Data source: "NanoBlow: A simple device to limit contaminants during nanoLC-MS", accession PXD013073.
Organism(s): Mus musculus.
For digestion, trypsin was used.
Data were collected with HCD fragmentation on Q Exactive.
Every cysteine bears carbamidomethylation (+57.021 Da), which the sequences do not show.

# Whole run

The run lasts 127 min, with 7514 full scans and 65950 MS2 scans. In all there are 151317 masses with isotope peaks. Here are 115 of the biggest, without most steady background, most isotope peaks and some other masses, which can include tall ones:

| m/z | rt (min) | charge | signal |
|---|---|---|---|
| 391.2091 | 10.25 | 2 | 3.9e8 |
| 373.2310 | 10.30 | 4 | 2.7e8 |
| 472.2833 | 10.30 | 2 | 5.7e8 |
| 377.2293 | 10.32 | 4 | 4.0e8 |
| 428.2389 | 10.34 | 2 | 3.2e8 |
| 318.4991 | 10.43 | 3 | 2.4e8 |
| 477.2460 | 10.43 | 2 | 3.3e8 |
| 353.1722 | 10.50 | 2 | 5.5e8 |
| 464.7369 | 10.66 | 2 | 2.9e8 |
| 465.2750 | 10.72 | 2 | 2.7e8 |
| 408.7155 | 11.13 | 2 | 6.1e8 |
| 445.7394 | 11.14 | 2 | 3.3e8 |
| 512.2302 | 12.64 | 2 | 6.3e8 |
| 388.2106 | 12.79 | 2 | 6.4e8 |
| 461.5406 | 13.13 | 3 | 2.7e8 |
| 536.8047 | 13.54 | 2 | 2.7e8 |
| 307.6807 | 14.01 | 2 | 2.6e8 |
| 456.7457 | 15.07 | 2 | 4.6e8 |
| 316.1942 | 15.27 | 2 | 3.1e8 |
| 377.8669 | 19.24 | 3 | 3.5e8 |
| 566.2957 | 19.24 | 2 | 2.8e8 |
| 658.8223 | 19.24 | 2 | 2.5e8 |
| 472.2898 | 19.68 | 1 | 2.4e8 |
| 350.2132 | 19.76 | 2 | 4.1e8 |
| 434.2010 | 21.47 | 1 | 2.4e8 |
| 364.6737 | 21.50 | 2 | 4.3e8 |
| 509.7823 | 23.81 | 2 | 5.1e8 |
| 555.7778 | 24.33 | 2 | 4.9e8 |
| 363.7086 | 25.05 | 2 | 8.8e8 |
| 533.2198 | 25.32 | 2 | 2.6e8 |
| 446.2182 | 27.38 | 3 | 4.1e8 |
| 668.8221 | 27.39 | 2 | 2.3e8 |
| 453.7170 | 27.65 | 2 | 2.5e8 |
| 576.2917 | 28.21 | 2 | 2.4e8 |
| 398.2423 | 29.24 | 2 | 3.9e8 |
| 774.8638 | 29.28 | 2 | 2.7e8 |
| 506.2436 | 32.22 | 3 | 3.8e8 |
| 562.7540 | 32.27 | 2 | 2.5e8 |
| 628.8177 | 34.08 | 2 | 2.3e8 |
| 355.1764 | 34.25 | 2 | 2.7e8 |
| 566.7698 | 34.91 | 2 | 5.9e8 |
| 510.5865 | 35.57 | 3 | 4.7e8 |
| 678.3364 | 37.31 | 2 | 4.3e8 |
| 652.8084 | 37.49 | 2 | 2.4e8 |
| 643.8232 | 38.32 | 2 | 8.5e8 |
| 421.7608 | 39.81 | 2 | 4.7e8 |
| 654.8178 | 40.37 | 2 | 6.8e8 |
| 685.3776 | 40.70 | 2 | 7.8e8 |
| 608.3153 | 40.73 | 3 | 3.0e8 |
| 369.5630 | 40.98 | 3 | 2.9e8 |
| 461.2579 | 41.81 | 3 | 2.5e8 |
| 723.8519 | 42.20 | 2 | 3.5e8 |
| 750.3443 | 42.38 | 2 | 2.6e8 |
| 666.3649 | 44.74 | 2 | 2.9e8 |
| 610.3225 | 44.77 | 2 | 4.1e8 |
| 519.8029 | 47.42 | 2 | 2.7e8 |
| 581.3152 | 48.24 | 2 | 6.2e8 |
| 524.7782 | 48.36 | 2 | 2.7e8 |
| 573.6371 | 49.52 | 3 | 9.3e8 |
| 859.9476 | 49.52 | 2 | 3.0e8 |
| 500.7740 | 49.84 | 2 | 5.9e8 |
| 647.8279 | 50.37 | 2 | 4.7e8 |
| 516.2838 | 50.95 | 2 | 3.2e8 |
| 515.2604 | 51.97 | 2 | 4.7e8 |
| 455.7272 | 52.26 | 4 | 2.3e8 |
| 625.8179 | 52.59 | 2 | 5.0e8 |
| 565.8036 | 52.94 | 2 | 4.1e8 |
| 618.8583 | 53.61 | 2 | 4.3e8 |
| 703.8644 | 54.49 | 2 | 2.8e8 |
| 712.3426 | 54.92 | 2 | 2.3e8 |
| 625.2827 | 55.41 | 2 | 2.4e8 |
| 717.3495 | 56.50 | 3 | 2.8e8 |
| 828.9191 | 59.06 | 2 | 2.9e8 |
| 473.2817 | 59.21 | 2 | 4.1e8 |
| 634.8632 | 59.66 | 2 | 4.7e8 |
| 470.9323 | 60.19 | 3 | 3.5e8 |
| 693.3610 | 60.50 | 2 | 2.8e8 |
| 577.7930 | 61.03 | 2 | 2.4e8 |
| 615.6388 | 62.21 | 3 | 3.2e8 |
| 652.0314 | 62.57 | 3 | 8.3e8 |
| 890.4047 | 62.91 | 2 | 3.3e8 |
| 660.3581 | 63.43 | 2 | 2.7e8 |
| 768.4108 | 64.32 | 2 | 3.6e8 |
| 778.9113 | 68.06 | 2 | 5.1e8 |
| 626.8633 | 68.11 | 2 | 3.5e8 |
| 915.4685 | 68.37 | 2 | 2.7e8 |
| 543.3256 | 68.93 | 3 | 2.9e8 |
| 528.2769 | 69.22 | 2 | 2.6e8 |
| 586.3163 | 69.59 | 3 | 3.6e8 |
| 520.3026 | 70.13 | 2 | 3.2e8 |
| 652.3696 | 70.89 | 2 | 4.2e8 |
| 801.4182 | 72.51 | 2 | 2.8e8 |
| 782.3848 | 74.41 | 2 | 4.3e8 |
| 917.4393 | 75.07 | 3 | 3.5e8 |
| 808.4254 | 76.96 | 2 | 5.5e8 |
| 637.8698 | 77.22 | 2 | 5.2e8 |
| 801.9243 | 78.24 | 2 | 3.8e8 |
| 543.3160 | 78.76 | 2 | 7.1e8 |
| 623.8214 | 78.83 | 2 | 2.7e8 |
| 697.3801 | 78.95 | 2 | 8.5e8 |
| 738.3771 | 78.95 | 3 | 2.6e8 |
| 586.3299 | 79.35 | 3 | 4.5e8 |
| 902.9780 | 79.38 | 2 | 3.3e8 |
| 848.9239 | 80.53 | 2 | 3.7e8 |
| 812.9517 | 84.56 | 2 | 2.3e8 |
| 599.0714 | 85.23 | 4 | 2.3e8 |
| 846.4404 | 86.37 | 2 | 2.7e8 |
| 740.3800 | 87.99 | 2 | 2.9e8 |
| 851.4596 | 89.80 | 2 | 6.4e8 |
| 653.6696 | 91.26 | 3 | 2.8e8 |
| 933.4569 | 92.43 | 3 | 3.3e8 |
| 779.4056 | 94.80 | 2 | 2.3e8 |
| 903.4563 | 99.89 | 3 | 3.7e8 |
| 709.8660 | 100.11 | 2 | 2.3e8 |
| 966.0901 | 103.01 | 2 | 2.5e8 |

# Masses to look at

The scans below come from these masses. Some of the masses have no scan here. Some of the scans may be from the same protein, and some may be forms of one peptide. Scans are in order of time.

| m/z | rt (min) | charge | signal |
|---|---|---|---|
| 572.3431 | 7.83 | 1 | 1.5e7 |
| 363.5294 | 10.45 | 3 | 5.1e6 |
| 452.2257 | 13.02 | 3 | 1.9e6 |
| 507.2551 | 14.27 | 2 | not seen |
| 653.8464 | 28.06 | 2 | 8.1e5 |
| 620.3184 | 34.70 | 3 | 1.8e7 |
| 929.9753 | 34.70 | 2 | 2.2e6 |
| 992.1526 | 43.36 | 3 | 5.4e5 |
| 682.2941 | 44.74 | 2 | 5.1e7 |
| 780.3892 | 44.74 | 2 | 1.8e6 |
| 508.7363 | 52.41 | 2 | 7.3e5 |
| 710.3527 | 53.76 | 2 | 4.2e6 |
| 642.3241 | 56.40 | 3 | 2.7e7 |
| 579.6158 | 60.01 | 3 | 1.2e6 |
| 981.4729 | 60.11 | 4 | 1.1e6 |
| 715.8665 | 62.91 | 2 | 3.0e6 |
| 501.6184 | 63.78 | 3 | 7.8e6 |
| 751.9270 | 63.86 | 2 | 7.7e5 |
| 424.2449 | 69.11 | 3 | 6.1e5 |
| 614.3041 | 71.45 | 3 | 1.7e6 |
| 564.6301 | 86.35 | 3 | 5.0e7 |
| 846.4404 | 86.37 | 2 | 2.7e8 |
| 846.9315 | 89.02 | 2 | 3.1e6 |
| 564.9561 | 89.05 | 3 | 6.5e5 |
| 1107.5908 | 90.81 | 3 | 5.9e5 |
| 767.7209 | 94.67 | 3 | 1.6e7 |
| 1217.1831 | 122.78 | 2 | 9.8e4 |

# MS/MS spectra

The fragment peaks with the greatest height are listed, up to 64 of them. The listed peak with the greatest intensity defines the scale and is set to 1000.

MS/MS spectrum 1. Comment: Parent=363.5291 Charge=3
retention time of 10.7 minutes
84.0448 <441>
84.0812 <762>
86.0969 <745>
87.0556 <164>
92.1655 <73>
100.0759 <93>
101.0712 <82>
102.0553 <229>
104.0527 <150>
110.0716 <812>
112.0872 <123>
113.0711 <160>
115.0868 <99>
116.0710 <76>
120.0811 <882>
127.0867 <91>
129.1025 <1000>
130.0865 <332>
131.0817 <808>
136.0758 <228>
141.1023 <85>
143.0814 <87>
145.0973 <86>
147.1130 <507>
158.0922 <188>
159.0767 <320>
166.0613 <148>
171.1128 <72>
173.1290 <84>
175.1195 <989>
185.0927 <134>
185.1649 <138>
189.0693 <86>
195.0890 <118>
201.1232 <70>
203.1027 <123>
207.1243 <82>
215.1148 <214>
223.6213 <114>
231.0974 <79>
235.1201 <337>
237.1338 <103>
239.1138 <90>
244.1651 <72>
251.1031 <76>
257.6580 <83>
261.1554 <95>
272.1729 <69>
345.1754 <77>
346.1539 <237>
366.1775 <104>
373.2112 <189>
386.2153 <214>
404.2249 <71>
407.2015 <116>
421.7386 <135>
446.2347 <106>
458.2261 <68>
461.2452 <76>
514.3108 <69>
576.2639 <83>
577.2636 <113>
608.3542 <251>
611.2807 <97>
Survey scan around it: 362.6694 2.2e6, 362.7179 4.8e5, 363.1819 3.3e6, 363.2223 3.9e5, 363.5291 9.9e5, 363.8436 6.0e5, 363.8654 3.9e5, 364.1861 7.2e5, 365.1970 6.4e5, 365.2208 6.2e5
Peptide call: SASPHPHLNK isolated at M+1 - 99%
Source protein: Synapsin-3 (Syn3, Q8JZP2)
Matched peaks: 147.1130 = y1, 261.1554 = y2, 131.0817 = y2++, 608.3542 = y5, 373.2112 = y6++, 421.7386 = y7++, 159.0767 = b2, 577.2636 = b6, 129.1025 = y1-H2O, 130.0865 = y1-NH3, 84.0812 = imm K-NH3, 86.0969 = imm L/I, 87.0556 = imm N, 110.0716 = imm H

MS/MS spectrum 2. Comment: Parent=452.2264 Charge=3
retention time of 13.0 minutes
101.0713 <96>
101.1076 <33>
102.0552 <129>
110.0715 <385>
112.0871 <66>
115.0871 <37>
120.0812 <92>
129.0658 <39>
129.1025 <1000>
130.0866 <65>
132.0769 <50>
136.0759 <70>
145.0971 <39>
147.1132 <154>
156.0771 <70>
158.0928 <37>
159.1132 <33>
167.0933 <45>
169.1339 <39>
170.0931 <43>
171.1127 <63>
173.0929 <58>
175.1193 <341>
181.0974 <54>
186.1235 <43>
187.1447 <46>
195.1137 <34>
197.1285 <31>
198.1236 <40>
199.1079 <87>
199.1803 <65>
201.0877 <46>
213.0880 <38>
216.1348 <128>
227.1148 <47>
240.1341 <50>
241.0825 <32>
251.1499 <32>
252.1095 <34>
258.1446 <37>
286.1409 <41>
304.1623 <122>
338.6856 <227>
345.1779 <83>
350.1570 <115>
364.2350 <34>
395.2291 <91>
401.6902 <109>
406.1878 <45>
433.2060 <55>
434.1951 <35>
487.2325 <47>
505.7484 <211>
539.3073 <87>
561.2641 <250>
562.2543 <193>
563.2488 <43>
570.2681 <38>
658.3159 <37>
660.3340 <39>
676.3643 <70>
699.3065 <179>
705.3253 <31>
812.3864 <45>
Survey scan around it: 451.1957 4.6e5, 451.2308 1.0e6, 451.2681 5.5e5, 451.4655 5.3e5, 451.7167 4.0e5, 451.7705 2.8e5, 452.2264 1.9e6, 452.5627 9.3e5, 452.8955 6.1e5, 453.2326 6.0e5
Peptide call: SKEPTIHEEER - 99%
Source protein: Voltage-dependent R-type calcium channel subunit alpha-1E (Cacna1e, Q61290)
Matched peaks: 175.1193 = y1, 304.1623 = y2, 433.2060 = y3, 562.2543 = y4, 699.3065 = y5, 350.1570 = y5++, 812.3864 = y6, 505.7484 = y8++, 570.2681 = y9++, 216.1348 = b2, 345.1779 = b3, 173.0929 = b3++, 158.0928 = y1-NH3, 561.2641 = y9-H2O++, 198.1236 = b2-H2O, 199.1079 = b2-NH3, 101.1076 = imm K, 102.0552 = imm E, 110.0715 = imm H, 112.0871 = imm R-NH3

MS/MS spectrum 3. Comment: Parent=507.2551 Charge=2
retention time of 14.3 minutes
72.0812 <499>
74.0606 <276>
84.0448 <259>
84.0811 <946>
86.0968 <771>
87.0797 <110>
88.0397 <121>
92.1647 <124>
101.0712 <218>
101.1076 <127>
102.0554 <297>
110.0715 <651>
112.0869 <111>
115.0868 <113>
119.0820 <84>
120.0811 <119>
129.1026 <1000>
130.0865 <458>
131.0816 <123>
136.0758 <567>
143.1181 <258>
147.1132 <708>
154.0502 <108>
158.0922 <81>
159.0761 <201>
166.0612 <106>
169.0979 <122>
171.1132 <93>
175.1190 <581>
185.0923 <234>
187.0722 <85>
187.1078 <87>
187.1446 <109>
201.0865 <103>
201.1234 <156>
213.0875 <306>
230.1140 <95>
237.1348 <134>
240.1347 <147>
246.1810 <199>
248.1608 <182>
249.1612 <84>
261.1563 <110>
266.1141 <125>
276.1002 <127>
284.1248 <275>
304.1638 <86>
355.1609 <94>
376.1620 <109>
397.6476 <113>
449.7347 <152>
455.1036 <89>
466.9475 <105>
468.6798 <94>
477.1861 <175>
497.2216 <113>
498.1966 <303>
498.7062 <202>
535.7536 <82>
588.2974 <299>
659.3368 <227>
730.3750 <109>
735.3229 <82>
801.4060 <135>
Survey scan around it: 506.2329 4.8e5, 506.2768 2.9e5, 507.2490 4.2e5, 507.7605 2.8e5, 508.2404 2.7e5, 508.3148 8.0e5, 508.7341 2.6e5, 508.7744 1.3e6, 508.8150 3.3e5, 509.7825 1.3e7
Peptide call: DPAAAPATGN[Deamidated]K - 75%
Source protein: 2-oxoglutarate dehydrogenase complex component E1 (Ogdh, Q60597), if the peptide is right
Matched peaks: 147.1132 = y1, 588.2974 = y6, 659.3368 = y7, 730.3750 = y8, 801.4060 = y9, 449.7347 = y10++, 213.0875 = b2, 284.1248 = b3, 355.1609 = b4, 129.1026 = y1-H2O, 130.0865 = y1-NH3, 266.1141 = b3-H2O, 88.0397 = a1, 185.0923 = a2, 230.1140 = int ATG, 240.1347 = int PAA, 74.0606 = imm T, 84.0811 = imm K-NH3, 101.1076 = imm K

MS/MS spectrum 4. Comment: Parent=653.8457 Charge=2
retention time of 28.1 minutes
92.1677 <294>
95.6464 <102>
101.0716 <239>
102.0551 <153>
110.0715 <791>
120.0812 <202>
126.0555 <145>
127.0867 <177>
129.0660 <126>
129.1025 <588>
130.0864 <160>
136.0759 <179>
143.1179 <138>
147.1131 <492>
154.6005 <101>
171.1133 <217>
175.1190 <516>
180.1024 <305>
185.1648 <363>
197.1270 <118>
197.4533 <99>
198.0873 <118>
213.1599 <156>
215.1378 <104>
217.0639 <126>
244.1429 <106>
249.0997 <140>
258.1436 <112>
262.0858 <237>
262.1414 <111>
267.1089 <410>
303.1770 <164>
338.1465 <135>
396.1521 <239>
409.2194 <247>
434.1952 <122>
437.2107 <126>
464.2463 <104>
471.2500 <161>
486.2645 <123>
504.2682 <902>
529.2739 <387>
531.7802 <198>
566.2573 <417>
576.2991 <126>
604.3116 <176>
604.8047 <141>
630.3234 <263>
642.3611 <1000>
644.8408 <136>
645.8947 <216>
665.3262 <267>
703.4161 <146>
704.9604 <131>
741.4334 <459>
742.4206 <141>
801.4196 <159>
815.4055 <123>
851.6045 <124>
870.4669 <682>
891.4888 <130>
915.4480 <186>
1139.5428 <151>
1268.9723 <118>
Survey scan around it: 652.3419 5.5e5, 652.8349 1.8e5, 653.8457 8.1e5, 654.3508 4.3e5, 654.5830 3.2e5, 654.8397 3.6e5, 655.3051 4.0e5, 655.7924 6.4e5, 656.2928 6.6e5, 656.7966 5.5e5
Peptide call: VAEHEVPLQER - 99%
Source protein: a variant or close relative of RAB11-binding protein RELCH (Relch, Q148V7)
Matched peaks: 175.1190 = y1, 642.3611 = y5, 741.4334 = y6, 870.4669 = y7, 504.2682 = y8++, 604.3116 = y10++, 171.1133 = b2, 437.2107 = b4, 566.2573 = b5, 665.3262 = b6, 143.1179 = a2, 409.2194 = a4, 644.8408 = prec-H2O++, 338.1465 = int AEH, 396.1521 = int EHE, 101.0716 = imm Q, 102.0551 = imm E, 110.0715 = imm H

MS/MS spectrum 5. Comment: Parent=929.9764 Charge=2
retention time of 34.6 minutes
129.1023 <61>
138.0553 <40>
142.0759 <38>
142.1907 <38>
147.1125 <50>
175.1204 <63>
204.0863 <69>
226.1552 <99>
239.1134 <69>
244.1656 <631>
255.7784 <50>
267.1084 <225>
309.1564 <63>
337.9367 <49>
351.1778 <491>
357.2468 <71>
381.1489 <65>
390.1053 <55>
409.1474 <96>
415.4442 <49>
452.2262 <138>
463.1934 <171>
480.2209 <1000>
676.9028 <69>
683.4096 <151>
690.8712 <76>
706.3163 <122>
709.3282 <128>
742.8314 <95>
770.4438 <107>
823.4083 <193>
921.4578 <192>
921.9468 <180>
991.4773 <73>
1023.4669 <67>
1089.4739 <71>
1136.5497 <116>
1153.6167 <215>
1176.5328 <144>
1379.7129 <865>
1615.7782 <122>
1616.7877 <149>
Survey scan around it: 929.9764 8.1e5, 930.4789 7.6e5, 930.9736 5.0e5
Peptide call: VNHEPEPASGASPGATIPK - 99%
Source protein: Myc box-dependent-interacting protein 1 (Bin1, O08539)
Matched peaks: 147.1125 = y1, 244.1656 = y2, 357.2468 = y3, 683.4096 = y7, 770.4438 = y8, 1153.6167 = y13, 1379.7129 = y15, 823.4083 = y17++, 351.1778 = b3, 480.2209 = b4, 706.3163 = b6, 1176.5328 = b12, 1615.7782 = b17, 129.1023 = y1-H2O, 226.1552 = y2-H2O, 463.1934 = b4-NH3, 742.8314 = b16-H2O++, 452.2262 = a4, 921.4578 = prec-NH3++, 239.1134 = int HE-CO, 267.1084 = int HE, 381.1489 = int NHE, 1616.7877 = b17 M+1

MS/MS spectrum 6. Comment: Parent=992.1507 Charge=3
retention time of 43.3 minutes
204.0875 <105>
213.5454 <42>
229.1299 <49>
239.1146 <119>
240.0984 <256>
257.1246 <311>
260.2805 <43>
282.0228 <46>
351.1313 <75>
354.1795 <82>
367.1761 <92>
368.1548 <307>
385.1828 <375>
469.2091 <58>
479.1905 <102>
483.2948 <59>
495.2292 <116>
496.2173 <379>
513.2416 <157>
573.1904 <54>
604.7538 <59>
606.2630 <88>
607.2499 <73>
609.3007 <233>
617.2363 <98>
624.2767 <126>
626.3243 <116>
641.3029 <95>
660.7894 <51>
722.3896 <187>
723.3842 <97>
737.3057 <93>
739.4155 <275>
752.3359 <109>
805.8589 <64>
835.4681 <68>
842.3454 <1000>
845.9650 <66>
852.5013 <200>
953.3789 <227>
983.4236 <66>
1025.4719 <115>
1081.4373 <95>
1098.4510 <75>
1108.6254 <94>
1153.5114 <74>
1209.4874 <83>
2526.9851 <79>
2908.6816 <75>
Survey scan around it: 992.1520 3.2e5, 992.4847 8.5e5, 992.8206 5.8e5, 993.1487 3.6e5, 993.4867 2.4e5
Peptide call: QQQQLLIQQQQQQQQQQPQQN[Deamidated]HMS - 60%; alternatively QQQQLLIQQQQQQQQQQPQQ[Deamidated]NHMS - 30%
The doubt is over which residue is modified.
Source protein: Protein lin-7 homolog A (Lin7a, Q8JZS0)
Matched peaks, taking the likeliest candidate: 617.2363 = y5, 842.3454 = y7, 1098.4510 = y9, 805.8589 = y13++, 257.1246 = b2, 385.1828 = b3, 513.2416 = b4, 626.3243 = b5, 739.4155 = b6, 852.5013 = b7, 1108.6254 = b9, 953.3789 = y8-NH3, 1081.4373 = y9-NH3, 1209.4874 = y10-NH3, 604.7538 = y10-H2O++, 239.1146 = b2-H2O, 240.0984 = b2-NH3, 367.1761 = b3-H2O, 368.1548 = b3-NH3, 495.2292 = b4-H2O, 496.2173 = b4-NH3, 609.3007 = b5-NH3, 722.3896 = b6-NH3, 835.4681 = b7-NH3, 229.1299 = a2, 354.1795 = int QQP, 483.2948 = int QQLL, 606.2630 = int PQQN[Deamidated]H, 737.3057 = int PQQN[Deamidated]HM

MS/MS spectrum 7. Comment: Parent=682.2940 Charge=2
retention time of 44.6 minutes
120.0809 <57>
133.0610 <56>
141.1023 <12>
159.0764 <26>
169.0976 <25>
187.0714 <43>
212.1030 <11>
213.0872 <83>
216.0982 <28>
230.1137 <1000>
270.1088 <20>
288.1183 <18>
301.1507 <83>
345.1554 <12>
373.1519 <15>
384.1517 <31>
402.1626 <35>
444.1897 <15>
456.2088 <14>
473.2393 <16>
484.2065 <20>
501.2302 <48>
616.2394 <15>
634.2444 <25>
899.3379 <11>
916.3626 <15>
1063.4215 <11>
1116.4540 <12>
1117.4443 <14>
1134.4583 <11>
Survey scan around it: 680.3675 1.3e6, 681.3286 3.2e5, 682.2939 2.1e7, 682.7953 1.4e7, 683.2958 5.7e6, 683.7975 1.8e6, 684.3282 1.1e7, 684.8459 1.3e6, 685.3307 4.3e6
Peptide call: no reliable match

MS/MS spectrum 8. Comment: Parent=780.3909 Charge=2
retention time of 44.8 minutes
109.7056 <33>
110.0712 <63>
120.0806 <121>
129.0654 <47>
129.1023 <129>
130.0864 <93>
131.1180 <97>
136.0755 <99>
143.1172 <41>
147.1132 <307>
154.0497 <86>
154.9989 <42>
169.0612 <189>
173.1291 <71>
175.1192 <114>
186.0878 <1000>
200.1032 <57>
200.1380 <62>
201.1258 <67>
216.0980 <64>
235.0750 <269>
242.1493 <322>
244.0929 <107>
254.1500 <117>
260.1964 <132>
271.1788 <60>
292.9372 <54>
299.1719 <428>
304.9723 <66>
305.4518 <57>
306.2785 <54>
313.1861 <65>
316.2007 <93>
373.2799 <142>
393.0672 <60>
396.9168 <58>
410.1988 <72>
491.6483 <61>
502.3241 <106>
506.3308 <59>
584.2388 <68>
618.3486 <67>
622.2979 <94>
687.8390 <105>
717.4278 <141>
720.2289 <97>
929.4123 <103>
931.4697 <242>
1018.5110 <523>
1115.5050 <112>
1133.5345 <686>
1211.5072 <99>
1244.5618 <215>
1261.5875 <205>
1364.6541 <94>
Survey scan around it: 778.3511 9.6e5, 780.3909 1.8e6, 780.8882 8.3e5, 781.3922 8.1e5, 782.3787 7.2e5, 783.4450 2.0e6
Peptide call: ANLQDSGEQDELLK - 99%
Source protein: Nitric oxide synthase 1 (Nos1, Q9Z0J4)
Matched peaks: 147.1132 = y1, 260.1964 = y2, 373.2799 = y3, 502.3241 = y4, 931.4697 = y8, 1018.5110 = y9, 1133.5345 = y10, 1261.5875 = y11, 687.8390 = y12++, 186.0878 = b2, 299.1719 = b3, 129.1023 = y1-H2O, 130.0864 = y1-NH3, 1115.5050 = y10-H2O, 1244.5618 = y11-NH3, 622.2979 = y11-H2O++, 169.0612 = b2-NH3, 410.1988 = b4-NH3, 271.1788 = a3, 216.0980 = int QD-CO, 242.1493 = int LQ, 244.0929 = int QD

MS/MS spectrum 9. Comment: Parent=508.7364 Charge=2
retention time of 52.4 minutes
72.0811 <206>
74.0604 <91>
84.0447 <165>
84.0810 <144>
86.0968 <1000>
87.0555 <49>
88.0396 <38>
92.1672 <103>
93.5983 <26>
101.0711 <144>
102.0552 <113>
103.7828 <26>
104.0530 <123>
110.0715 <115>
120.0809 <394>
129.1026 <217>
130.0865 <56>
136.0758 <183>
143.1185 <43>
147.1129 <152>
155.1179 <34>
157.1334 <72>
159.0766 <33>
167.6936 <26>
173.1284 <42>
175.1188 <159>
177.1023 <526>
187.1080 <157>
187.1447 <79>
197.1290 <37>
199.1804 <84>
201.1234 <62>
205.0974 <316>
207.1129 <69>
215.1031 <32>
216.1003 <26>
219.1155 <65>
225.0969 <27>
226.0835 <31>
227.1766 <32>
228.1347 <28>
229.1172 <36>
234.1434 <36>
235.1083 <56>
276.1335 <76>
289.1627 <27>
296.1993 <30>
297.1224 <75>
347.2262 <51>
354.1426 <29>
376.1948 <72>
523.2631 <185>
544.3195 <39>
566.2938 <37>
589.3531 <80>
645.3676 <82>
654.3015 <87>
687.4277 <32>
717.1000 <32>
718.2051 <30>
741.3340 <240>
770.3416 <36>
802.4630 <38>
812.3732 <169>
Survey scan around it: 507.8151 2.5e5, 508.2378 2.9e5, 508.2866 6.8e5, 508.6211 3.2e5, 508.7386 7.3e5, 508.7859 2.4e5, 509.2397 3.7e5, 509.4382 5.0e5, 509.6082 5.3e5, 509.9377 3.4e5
Peptide call: GFASMFSNR - 99%
Source protein: Acyl-coenzyme A thioesterase 11 (Acot11, Q8VHQ9)
Matched peaks: 175.1188 = y1, 289.1627 = y2, 376.1948 = y3, 523.2631 = y4, 654.3015 = y5, 741.3340 = y6, 812.3732 = y7, 205.0974 = b2, 276.1335 = b3, 177.1023 = a2, 87.0555 = imm N, 104.0530 = imm M, 120.0809 = imm F

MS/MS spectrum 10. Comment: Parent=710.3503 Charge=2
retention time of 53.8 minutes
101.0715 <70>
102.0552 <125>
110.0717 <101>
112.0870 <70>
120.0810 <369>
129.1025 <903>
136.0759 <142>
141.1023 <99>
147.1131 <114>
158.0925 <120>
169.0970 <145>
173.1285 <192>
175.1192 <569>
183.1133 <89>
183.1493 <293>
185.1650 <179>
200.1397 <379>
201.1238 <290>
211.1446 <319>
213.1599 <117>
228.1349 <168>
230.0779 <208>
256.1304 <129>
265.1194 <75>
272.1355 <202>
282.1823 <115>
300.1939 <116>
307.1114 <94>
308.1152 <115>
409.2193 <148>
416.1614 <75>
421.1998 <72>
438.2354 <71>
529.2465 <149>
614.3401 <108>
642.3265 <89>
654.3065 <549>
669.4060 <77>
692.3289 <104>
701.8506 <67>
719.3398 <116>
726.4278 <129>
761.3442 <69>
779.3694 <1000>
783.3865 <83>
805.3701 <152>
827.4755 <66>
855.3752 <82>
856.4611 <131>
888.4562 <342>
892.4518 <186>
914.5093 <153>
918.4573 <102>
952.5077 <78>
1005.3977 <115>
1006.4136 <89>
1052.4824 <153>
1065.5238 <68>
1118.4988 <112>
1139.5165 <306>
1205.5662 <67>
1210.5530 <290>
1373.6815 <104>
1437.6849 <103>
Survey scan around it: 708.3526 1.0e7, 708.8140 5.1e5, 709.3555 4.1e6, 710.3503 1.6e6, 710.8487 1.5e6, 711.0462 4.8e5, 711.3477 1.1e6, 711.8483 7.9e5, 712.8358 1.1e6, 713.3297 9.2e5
Peptide call: DNFESTGPLANVR - 90%
Source protein: Nitric oxide synthase 1 (Nos1, Q9Z0J4)
Matched peaks: 175.1192 = y1, 669.4060 = y6, 726.4278 = y7, 827.4755 = y8, 914.5093 = y9, 230.0779 = b2, 158.0925 = y1-NH3, 102.0552 = imm E, 112.0870 = imm R-NH3, 120.0810 = imm F

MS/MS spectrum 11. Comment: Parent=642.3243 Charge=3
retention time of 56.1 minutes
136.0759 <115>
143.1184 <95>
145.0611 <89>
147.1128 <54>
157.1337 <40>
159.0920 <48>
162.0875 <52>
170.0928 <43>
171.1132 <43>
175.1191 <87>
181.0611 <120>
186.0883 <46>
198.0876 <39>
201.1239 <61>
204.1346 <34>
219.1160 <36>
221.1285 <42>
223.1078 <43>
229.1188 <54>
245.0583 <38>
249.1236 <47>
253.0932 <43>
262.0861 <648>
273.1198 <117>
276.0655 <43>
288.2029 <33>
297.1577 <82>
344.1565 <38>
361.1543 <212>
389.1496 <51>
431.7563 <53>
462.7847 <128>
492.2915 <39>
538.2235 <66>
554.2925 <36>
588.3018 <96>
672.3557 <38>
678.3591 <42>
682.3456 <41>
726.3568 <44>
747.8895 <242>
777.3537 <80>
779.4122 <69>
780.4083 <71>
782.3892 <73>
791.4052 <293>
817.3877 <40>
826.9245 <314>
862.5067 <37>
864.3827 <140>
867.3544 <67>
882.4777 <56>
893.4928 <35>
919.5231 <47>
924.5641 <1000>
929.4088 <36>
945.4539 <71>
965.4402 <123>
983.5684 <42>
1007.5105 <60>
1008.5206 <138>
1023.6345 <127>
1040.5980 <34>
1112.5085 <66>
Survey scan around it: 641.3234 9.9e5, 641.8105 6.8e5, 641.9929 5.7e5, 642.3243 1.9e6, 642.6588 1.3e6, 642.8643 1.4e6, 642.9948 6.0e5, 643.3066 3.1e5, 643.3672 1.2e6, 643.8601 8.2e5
Peptide call: SGQASPSRPESPRPPFDL - 85%
Source protein: Isoform 4 of Dynamin-1 (Dnm1, P39053-4) (or a close relative)
Matched peaks: 588.3018 = y5, 747.8895 = y13++, 791.4052 = y14++, 826.9245 = y15++, 145.0611 = b2, 273.1198 = b3, 344.1565 = b4, 229.1188 = y2-H2O

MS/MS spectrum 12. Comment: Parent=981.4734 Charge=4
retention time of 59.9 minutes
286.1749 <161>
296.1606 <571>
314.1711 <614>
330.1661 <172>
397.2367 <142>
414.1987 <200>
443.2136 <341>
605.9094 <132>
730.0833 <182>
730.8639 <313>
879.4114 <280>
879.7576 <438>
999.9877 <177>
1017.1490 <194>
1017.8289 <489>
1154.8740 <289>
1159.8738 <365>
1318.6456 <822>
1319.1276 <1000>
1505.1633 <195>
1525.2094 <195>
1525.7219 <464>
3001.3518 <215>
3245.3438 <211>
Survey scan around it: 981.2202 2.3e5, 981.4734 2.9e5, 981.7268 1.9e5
Peptide call: no reliable match

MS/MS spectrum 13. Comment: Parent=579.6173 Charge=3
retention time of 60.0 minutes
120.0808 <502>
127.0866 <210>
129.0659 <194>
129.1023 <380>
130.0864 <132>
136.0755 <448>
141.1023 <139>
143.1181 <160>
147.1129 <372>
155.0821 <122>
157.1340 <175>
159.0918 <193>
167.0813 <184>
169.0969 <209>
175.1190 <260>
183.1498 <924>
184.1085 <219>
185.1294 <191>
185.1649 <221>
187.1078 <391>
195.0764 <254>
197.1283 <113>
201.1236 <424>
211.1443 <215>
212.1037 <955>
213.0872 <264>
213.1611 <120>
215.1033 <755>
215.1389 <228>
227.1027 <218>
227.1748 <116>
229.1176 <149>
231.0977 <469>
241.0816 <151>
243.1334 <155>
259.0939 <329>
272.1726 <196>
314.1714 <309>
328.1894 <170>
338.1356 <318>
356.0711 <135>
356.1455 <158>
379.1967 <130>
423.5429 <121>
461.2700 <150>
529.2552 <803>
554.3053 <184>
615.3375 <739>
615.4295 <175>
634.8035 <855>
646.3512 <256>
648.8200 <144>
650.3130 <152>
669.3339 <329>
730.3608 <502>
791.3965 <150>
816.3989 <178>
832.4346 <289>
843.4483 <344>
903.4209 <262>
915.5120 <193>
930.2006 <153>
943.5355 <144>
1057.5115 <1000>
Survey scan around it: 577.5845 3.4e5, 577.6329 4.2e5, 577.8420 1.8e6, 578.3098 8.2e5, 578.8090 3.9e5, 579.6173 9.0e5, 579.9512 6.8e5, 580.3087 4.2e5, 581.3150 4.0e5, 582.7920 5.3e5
Peptide call: EEPLPNPGSFDELHR - 99%
Source protein: Mitochondrial import receptor subunit TOM40B (Tomm40l, Q9CZR3)
Matched peaks: 175.1190 = y1, 554.3053 = y4, 669.3339 = y5, 816.3989 = y6, 903.4209 = y7, 1057.5115 = y9, 529.2552 = y9++, 634.8035 = y11++, 259.0939 = b2, 356.1455 = b3, 241.0816 = b2-H2O, 338.1356 = b3-H2O, 231.0977 = a2, 120.0808 = imm F

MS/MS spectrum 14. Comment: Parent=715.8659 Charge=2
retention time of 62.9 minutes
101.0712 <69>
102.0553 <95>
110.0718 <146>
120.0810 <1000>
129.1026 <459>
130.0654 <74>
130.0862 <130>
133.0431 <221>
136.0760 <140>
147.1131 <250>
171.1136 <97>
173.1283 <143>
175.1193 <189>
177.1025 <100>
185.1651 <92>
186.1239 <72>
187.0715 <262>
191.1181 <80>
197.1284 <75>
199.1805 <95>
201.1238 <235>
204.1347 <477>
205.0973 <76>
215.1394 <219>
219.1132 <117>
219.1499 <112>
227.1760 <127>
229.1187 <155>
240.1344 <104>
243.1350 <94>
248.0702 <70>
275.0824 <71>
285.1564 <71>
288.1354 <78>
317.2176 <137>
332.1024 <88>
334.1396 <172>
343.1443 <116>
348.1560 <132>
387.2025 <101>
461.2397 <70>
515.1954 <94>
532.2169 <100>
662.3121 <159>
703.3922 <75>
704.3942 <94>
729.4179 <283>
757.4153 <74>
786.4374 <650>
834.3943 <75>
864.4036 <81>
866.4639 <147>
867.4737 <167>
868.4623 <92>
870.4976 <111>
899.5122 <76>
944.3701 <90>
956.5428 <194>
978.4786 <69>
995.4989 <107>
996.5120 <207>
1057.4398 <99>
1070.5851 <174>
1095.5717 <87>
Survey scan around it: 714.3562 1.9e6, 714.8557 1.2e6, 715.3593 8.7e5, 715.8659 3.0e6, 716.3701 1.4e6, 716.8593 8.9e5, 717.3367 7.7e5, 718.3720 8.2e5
Peptide call: LSCNGLGPSDLLGK - 99%
Source protein: cGMP-dependent 3',5'-cyclic phosphodiesterase (Pde2a, Q922S4)
Matched peaks: 147.1131 = y1, 204.1347 = y2, 317.2176 = y3, 729.4179 = y7, 786.4374 = y8, 956.5428 = y10, 1070.5851 = y11, 201.1238 = b2, 532.2169 = b5, 129.1026 = y1-H2O, 130.0862 = y1-NH3, 186.1239 = y2-H2O, 343.1443 = b3-H2O, 515.1954 = b5-NH3, 173.1283 = a2, 285.1564 = int NGL, 332.1024 = int CNG, 133.0431 = imm C(cam)

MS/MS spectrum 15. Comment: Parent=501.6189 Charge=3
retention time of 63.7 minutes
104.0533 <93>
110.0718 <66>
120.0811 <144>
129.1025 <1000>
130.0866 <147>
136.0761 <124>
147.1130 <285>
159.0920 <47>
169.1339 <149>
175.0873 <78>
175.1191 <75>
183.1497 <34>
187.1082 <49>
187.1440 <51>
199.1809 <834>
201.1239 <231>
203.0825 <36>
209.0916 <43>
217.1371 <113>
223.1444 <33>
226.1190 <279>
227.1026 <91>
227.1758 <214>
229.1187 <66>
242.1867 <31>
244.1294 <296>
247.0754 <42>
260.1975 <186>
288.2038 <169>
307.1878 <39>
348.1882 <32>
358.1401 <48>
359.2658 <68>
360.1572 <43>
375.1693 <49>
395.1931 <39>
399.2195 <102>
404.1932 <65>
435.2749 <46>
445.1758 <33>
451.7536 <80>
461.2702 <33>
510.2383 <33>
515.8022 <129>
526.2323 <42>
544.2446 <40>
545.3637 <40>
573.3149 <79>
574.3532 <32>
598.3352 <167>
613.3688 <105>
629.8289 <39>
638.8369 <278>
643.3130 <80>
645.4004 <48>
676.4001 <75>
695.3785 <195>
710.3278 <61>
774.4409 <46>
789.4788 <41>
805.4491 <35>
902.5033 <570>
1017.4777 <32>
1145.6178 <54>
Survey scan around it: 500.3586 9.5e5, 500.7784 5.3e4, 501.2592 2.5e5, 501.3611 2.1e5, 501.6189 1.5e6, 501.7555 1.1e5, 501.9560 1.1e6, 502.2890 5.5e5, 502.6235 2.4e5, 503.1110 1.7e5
Peptide call: ILMDKPEMSVVLK - 99%
Source protein: Puromycin-sensitive aminopeptidase (Npepps, Q11011)
Matched peaks: 147.1130 = y1, 260.1975 = y2, 359.2658 = y3, 545.3637 = y5, 676.4001 = y6, 805.4491 = y7, 902.5033 = y8, 451.7536 = y8++, 515.8022 = y9++, 1145.6178 = y10, 573.3149 = y10++, 638.8369 = y11++, 695.3785 = y12++, 227.1758 = b2, 129.1025 = y1-H2O, 130.0866 = y1-NH3, 242.1867 = y2-H2O, 629.8289 = y11-H2O++, 199.1809 = a2, 187.1082 = int SV, 209.0916 = int PE-H2O, 227.1026 = int PE, 244.1294 = int DK, 247.0754 = int MD, 360.1572 = int LMD, 375.1693 = int MDK, 445.1758 = int PEMS, 544.2446 = int PEMSV, 643.3130 = int PEMSVV, 104.0533 = imm M

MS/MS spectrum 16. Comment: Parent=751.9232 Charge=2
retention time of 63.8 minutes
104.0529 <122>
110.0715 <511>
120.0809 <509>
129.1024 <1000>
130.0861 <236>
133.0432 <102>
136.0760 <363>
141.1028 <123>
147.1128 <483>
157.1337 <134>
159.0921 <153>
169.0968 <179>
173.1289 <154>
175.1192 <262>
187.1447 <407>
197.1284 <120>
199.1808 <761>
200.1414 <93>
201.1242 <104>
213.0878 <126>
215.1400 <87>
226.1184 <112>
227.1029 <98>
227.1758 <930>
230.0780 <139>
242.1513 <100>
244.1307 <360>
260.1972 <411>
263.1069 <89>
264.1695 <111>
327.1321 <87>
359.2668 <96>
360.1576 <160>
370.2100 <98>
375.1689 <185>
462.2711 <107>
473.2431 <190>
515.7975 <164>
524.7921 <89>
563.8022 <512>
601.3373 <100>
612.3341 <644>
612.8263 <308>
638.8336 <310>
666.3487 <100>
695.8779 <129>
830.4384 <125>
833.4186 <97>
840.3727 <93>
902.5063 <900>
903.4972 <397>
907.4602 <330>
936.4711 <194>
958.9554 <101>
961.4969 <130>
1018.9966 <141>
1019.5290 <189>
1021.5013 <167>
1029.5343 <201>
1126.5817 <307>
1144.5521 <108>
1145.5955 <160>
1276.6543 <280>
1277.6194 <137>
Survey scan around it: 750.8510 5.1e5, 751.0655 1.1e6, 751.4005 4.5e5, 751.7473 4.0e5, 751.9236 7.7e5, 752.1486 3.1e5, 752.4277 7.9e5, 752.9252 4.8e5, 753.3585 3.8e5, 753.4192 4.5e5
Same neutral mass as scan 15, in a different charge state and at about the same time. Recurring here: that scan's b2, y1, y2, y3, y8, y9++ and y11++.
Peptide call: ILMDKPEMSVVLK - 99%
Source protein: Puromycin-sensitive aminopeptidase (Npepps, Q11011)
Matched peaks: 147.1128 = y1, 260.1972 = y2, 359.2668 = y3, 902.5063 = y8, 515.7975 = y9++, 1276.6543 = y11, 638.8336 = y11++, 227.1758 = b2, 473.2431 = b4, 601.3373 = b5, 1144.5521 = b10, 129.1024 = y1-H2O, 130.0861 = y1-NH3, 1126.5817 = b10-H2O, 199.1808 = a2, 360.1576 = int LMD, 375.1689 = int MDK, 104.0529 = imm M

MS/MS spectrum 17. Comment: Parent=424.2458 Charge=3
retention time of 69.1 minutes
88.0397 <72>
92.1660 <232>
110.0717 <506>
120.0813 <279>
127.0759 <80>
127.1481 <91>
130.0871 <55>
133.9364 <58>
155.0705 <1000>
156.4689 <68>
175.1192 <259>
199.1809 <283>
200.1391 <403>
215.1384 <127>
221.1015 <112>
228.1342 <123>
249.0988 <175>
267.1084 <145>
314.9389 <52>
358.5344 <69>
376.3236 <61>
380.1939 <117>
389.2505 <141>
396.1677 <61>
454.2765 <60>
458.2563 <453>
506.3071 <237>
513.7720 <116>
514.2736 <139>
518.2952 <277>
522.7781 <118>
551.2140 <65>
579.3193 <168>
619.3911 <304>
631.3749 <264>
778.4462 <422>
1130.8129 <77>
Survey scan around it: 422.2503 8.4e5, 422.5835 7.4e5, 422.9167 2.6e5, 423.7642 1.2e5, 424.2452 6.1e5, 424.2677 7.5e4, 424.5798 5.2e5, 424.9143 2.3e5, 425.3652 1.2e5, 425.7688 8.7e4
Peptide call: ILEHFLETIR - 99%
Source protein: Rap guanine nucleotide exchange factor 4 (Rapgef4, Q9EQZ6)
Matched peaks: 175.1192 = y1, 389.2505 = y3, 518.2952 = y4, 631.3749 = y5, 778.4462 = y6, 458.2563 = y7++, 522.7781 = y8++, 579.3193 = y9++, 513.7720 = y8-H2O++, 199.1809 = a2, 215.1384 = int TI, 249.0988 = int EH-H2O, 267.1084 = int EH, 380.1939 = int LEH, 110.0717 = imm H, 120.0813 = imm F, 514.2736 = y8-H2O++ M+1

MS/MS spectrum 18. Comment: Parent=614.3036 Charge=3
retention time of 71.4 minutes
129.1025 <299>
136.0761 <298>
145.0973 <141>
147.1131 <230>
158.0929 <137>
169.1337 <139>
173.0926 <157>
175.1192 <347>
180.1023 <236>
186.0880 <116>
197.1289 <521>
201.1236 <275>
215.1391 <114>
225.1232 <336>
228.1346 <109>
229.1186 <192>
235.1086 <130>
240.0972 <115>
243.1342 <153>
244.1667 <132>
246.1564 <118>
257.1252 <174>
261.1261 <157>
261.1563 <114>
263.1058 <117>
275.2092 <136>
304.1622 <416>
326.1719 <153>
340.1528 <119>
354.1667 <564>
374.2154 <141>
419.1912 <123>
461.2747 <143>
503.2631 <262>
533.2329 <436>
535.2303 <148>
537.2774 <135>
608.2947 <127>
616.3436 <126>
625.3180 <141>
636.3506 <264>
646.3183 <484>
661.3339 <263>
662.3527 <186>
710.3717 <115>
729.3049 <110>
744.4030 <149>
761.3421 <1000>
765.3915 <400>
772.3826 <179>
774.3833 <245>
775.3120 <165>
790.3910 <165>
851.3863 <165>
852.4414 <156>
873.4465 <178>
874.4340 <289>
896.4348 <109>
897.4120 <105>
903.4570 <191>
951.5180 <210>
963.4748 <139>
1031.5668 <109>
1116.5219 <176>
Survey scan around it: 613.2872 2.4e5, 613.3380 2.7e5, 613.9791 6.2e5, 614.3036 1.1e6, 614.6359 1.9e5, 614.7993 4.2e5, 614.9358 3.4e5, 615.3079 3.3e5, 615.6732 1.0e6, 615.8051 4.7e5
Peptide call: HSQALVEMAEQLEQAR isolated at M+1 - 85%
Source protein: Myosin-14 (Myh14, Q6URW6)
Matched peaks: 175.1192 = y1, 246.1564 = y2, 374.2154 = y3, 503.2631 = y4, 616.3436 = y5, 744.4030 = y6, 873.4465 = y7, 537.2774 = b5, 636.3506 = b6, 765.3915 = b7, 896.4348 = b8, 158.0929 = y1-NH3, 608.2947 = prec-NH3+++

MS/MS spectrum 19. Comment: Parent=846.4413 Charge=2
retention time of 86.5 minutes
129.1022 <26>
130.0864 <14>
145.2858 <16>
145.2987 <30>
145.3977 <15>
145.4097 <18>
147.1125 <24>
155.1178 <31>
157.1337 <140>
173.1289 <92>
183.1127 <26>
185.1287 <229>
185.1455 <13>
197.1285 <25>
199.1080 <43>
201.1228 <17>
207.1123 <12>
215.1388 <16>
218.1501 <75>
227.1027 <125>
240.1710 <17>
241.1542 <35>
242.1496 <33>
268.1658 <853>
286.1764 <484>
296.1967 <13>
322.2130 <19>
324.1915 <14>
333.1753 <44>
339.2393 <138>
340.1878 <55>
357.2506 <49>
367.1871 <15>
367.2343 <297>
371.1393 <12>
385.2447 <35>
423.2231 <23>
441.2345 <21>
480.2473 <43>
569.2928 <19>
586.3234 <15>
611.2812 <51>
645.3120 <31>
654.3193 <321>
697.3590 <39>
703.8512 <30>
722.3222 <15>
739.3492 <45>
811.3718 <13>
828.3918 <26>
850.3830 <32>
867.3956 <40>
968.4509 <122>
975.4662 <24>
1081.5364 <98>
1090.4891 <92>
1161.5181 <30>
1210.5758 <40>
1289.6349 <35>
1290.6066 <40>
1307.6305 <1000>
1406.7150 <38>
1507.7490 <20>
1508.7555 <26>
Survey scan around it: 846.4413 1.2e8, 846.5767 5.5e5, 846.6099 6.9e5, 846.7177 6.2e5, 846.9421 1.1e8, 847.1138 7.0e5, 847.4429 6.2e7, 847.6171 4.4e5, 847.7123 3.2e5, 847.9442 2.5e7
Peptide call: ALTVPELTQQMFDAK - 99%
Source protein: Tubulin beta-4B chain (Tubb4b, P68372) (or a close relative)
Matched peaks: 147.1125 = y1, 218.1501 = y2, 333.1753 = y3, 480.2473 = y4, 611.2812 = y5, 739.3492 = y6, 867.3956 = y7, 968.4509 = y8, 1081.5364 = y9, 1210.5758 = y10, 1307.6305 = y11, 654.3193 = y11++, 703.8512 = y12++, 1507.7490 = y13, 185.1287 = b2, 286.1764 = b3, 385.2447 = b4, 129.1022 = y1-H2O, 130.0864 = y1-NH3, 201.1228 = y2-NH3, 722.3222 = y6-NH3, 850.3830 = y7-NH3, 1290.6066 = y11-NH3, 645.3120 = y11-H2O++, 268.1658 = b3-H2O, 367.2343 = b4-H2O, 157.1337 = a2, 357.2506 = a4, 197.1285 = int VP, 199.1080 = int PE-CO, 215.1388 = int LT, 227.1027 = int PE, 340.1878 = int PEL, 441.2345 = int PELT, 569.2928 = int PELTQ, 1508.7555 = y13 M+1

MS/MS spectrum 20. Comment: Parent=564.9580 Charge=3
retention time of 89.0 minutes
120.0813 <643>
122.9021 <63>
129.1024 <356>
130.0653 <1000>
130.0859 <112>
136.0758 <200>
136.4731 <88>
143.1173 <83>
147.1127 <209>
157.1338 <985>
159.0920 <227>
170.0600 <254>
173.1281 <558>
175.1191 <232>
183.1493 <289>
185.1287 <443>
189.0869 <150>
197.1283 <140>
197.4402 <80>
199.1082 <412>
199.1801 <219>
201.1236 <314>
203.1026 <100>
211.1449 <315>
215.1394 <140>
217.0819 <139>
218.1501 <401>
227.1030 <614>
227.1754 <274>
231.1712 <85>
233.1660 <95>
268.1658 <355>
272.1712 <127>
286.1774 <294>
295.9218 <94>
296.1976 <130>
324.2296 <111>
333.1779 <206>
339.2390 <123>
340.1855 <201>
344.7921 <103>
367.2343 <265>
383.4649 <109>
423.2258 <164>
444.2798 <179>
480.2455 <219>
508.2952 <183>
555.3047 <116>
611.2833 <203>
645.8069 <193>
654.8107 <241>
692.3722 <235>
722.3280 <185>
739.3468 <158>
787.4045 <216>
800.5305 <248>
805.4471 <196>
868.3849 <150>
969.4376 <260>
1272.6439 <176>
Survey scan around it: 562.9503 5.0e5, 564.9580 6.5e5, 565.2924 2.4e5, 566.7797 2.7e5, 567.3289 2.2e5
Relative to scan 19, this peptide measures about 0.98 Da heavier. Shared peaks include that scan's b2, b3, y1, y2, y3, y4, y5 and y6. Moved by the same mass, divided by the ion's charge: that scan's y7 to 868.3849, y8 to 969.4376, y11++ to 654.8107.
Peptide call: ALTVPELTQ[Deamidated]QMFDAK - 98%
Source protein: Tubulin beta-4B chain (Tubb4b, P68372) (or a close relative)
Matched peaks: 147.1127 = y1, 218.1501 = y2, 333.1779 = y3, 480.2455 = y4, 611.2833 = y5, 739.3468 = y6, 868.3849 = y7, 969.4376 = y8, 654.8107 = y11++, 185.1287 = b2, 286.1774 = b3, 129.1024 = y1-H2O, 130.0859 = y1-NH3, 201.1236 = y2-NH3, 722.3280 = y6-NH3, 645.8069 = y11-H2O++, 268.1658 = b3-H2O, 367.2343 = b4-H2O, 157.1338 = a2, 340.1855 = int PEL, 120.0813 = imm F

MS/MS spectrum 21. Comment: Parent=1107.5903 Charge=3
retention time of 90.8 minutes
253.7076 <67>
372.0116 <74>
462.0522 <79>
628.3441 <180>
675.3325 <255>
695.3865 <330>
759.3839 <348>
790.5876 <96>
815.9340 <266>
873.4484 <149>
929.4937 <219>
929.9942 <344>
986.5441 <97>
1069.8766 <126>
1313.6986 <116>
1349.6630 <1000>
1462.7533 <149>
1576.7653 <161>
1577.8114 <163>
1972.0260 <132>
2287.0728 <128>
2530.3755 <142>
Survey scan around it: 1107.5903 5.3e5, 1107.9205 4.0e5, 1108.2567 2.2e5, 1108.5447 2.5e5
Peptide call: IPADQGIAGHVATTGQILNIPDAYAHPLFYR isolated at M+1 - 55%; alternatively IPADQGIAGHVATTGQILN[Deamidated]IPDAYAHPLFYR - 5%
Either deamidation, or the instrument picked a heavier isotope.
Source protein: cGMP-dependent 3',5'-cyclic phosphodiesterase (Pde2a, Q922S4), if the peptide is right
Matched peaks, taking the likeliest candidate: 695.3865 = y5, 1349.6630 = y11, 675.3325 = y11++, 1462.7533 = y12, 1576.7653 = y13, 759.3839 = b16++, 815.9340 = b17++, 929.4937 = b19++, 929.9942 = b19++ M+1

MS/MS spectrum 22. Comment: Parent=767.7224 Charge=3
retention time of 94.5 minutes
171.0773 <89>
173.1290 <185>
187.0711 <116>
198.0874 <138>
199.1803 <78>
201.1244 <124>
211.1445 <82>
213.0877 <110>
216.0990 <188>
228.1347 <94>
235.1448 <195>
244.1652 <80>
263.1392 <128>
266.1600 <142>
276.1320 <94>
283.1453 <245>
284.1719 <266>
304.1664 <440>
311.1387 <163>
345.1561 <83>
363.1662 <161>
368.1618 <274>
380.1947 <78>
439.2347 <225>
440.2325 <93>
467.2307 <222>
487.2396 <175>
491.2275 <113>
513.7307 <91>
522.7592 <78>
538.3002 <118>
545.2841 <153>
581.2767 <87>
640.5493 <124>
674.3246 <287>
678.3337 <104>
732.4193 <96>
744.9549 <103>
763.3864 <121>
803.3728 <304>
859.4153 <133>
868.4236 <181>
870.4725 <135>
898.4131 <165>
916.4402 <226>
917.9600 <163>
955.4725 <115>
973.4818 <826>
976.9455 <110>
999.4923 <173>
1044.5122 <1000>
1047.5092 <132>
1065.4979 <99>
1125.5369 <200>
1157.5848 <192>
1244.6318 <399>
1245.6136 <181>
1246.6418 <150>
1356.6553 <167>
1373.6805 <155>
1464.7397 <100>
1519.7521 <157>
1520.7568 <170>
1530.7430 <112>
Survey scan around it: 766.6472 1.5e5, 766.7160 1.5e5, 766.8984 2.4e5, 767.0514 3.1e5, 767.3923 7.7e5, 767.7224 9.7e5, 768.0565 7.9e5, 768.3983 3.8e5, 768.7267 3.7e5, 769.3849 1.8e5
Peptide call: VGFYVNTFQ[Deamidated]SIAGLEENFHK - 70%; alternatively VGFYVN[Deamidated]TFQSIAGLEENFHK - 15%; alternatively VGFYVNTFQSIAGLEENFHK isolated at M+1 - 5%
Source protein: Myc box-dependent-interacting protein 1 (Bin1, O08539)
Matched peaks, taking the likeliest candidate: 284.1719 = y2, 545.2841 = y4, 674.3246 = y5, 803.3728 = y6, 916.4402 = y7, 973.4818 = y8, 487.2396 = y8++, 1044.5122 = y9, 522.7592 = y9++, 1157.5848 = y10, 1244.6318 = y11, 1373.6805 = y12, 1520.7568 = y13, 868.4236 = y15++, 917.9600 = y16++, 999.4923 = y17++, 304.1664 = b3, 467.2307 = b4, 266.1600 = y2-H2O, 955.4725 = y8-H2O, 1356.6553 = y12-NH3, 678.3337 = y12-H2O++, 859.4153 = y15-H2O++, 763.3864 = b7-H2O, 439.2347 = a4, 173.1290 = int SI-CO, 198.0874 = int NT-H2O, 201.1244 = int SI, 216.0990 = int NT, 235.1448 = int YV-CO, 263.1392 = int YV, 283.1453 = int FY-CO, 311.1387 = int FY, 345.1561 = int NTF-H2O, 363.1662 = int NTF, 368.1618 = int GFY

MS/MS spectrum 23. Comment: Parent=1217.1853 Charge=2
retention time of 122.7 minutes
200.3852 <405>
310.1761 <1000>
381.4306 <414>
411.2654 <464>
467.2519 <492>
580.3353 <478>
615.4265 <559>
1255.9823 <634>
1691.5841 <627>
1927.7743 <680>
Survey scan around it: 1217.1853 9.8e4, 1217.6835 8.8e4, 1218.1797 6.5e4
Peptide call: [Gln->pyro-Glu]-QLEILQQQLLHEQALLLEYK - 60%
Source protein: non-specific serine/threonine protein kinase (Tnik, B2RY17), if the peptide is right
Matched peaks: 310.1761 = y2, 467.2519 = b4, 580.3353 = b5

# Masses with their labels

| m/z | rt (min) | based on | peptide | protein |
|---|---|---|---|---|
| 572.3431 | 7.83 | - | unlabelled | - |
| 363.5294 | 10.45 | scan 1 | SASPHPHLNK isolated at M+1 | Syn3 |
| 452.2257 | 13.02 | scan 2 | SKEPTIHEEER | Cacna1e |
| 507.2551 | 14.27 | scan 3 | DPAAAPATGN[Deamidated]K (uncertain) | Ogdh, if the peptide is right |
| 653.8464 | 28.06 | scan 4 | VAEHEVPLQER | a variant or close relative of Relch |
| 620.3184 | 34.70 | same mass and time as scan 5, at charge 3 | VNHEPEPASGASPGATIPK | Bin1 |
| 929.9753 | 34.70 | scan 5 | VNHEPEPASGASPGATIPK | Bin1 |
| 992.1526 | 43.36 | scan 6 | QQQQLLIQQQQQQQQQQPQQN[Deamidated]HMS (site uncertain) | Lin7a |
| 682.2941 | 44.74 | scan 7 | unlabelled | - |
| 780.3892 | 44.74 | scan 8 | ANLQDSGEQDELLK | Nos1 |
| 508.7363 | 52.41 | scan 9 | GFASMFSNR | Acot11 |
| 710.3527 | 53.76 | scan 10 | DNFESTGPLANVR | Nos1 |
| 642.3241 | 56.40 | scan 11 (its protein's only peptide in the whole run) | SGQASPSRPESPRPPFDL | Dnm1 (or a close relative) (rests on one peptide) |
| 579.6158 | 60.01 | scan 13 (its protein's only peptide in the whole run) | EEPLPNPGSFDELHR | Tomm40l (rests on one peptide) |
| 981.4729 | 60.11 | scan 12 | unlabelled | - |
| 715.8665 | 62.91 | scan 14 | LSCNGLGPSDLLGK | Pde2a |
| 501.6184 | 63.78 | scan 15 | ILMDKPEMSVVLK | Npepps |
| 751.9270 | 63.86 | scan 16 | ILMDKPEMSVVLK | Npepps |
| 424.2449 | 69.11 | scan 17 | ILEHFLETIR | Rapgef4 |
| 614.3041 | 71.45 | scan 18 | HSQALVEMAEQLEQAR isolated at M+1 | Myh14 |
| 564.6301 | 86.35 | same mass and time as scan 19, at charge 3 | ALTVPELTQQMFDAK | Tubb4b (or a close relative) |
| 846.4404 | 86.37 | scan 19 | ALTVPELTQQMFDAK | Tubb4b (or a close relative) |
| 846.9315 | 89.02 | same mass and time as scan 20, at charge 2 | ALTVPELTQ[Deamidated]QMFDAK | Tubb4b (or a close relative) |
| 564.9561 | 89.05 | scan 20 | ALTVPELTQ[Deamidated]QMFDAK | Tubb4b (or a close relative) |
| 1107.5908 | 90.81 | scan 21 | IPADQGIAGHVATTGQILNIPDAYAHPLFYR isolated at M+1 (uncertain) | Pde2a, if the peptide is right |
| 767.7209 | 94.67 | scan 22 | VGFYVNTFQ[Deamidated]SIAGLEENFHK (modification uncertain) | Bin1 |
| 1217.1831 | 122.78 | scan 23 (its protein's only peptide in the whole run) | [Gln->pyro-Glu]-QLEILQQQLLHEQALLLEYK (uncertain) | Tnik, if the peptide is right (rests on one peptide) |

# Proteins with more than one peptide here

- Scans 5 and 22: 2 peptides of Myc box-dependent-interacting protein 1 (Bin1, O08539). These scans cover residues 235-254 and 313-331 of its 588 residues.
- Scans 8 and 10: 2 peptides of Nitric oxide synthase 1 (Nos1, Q9Z0J4). These scans cover residues 189-202 and 866-878 of its 1429 residues.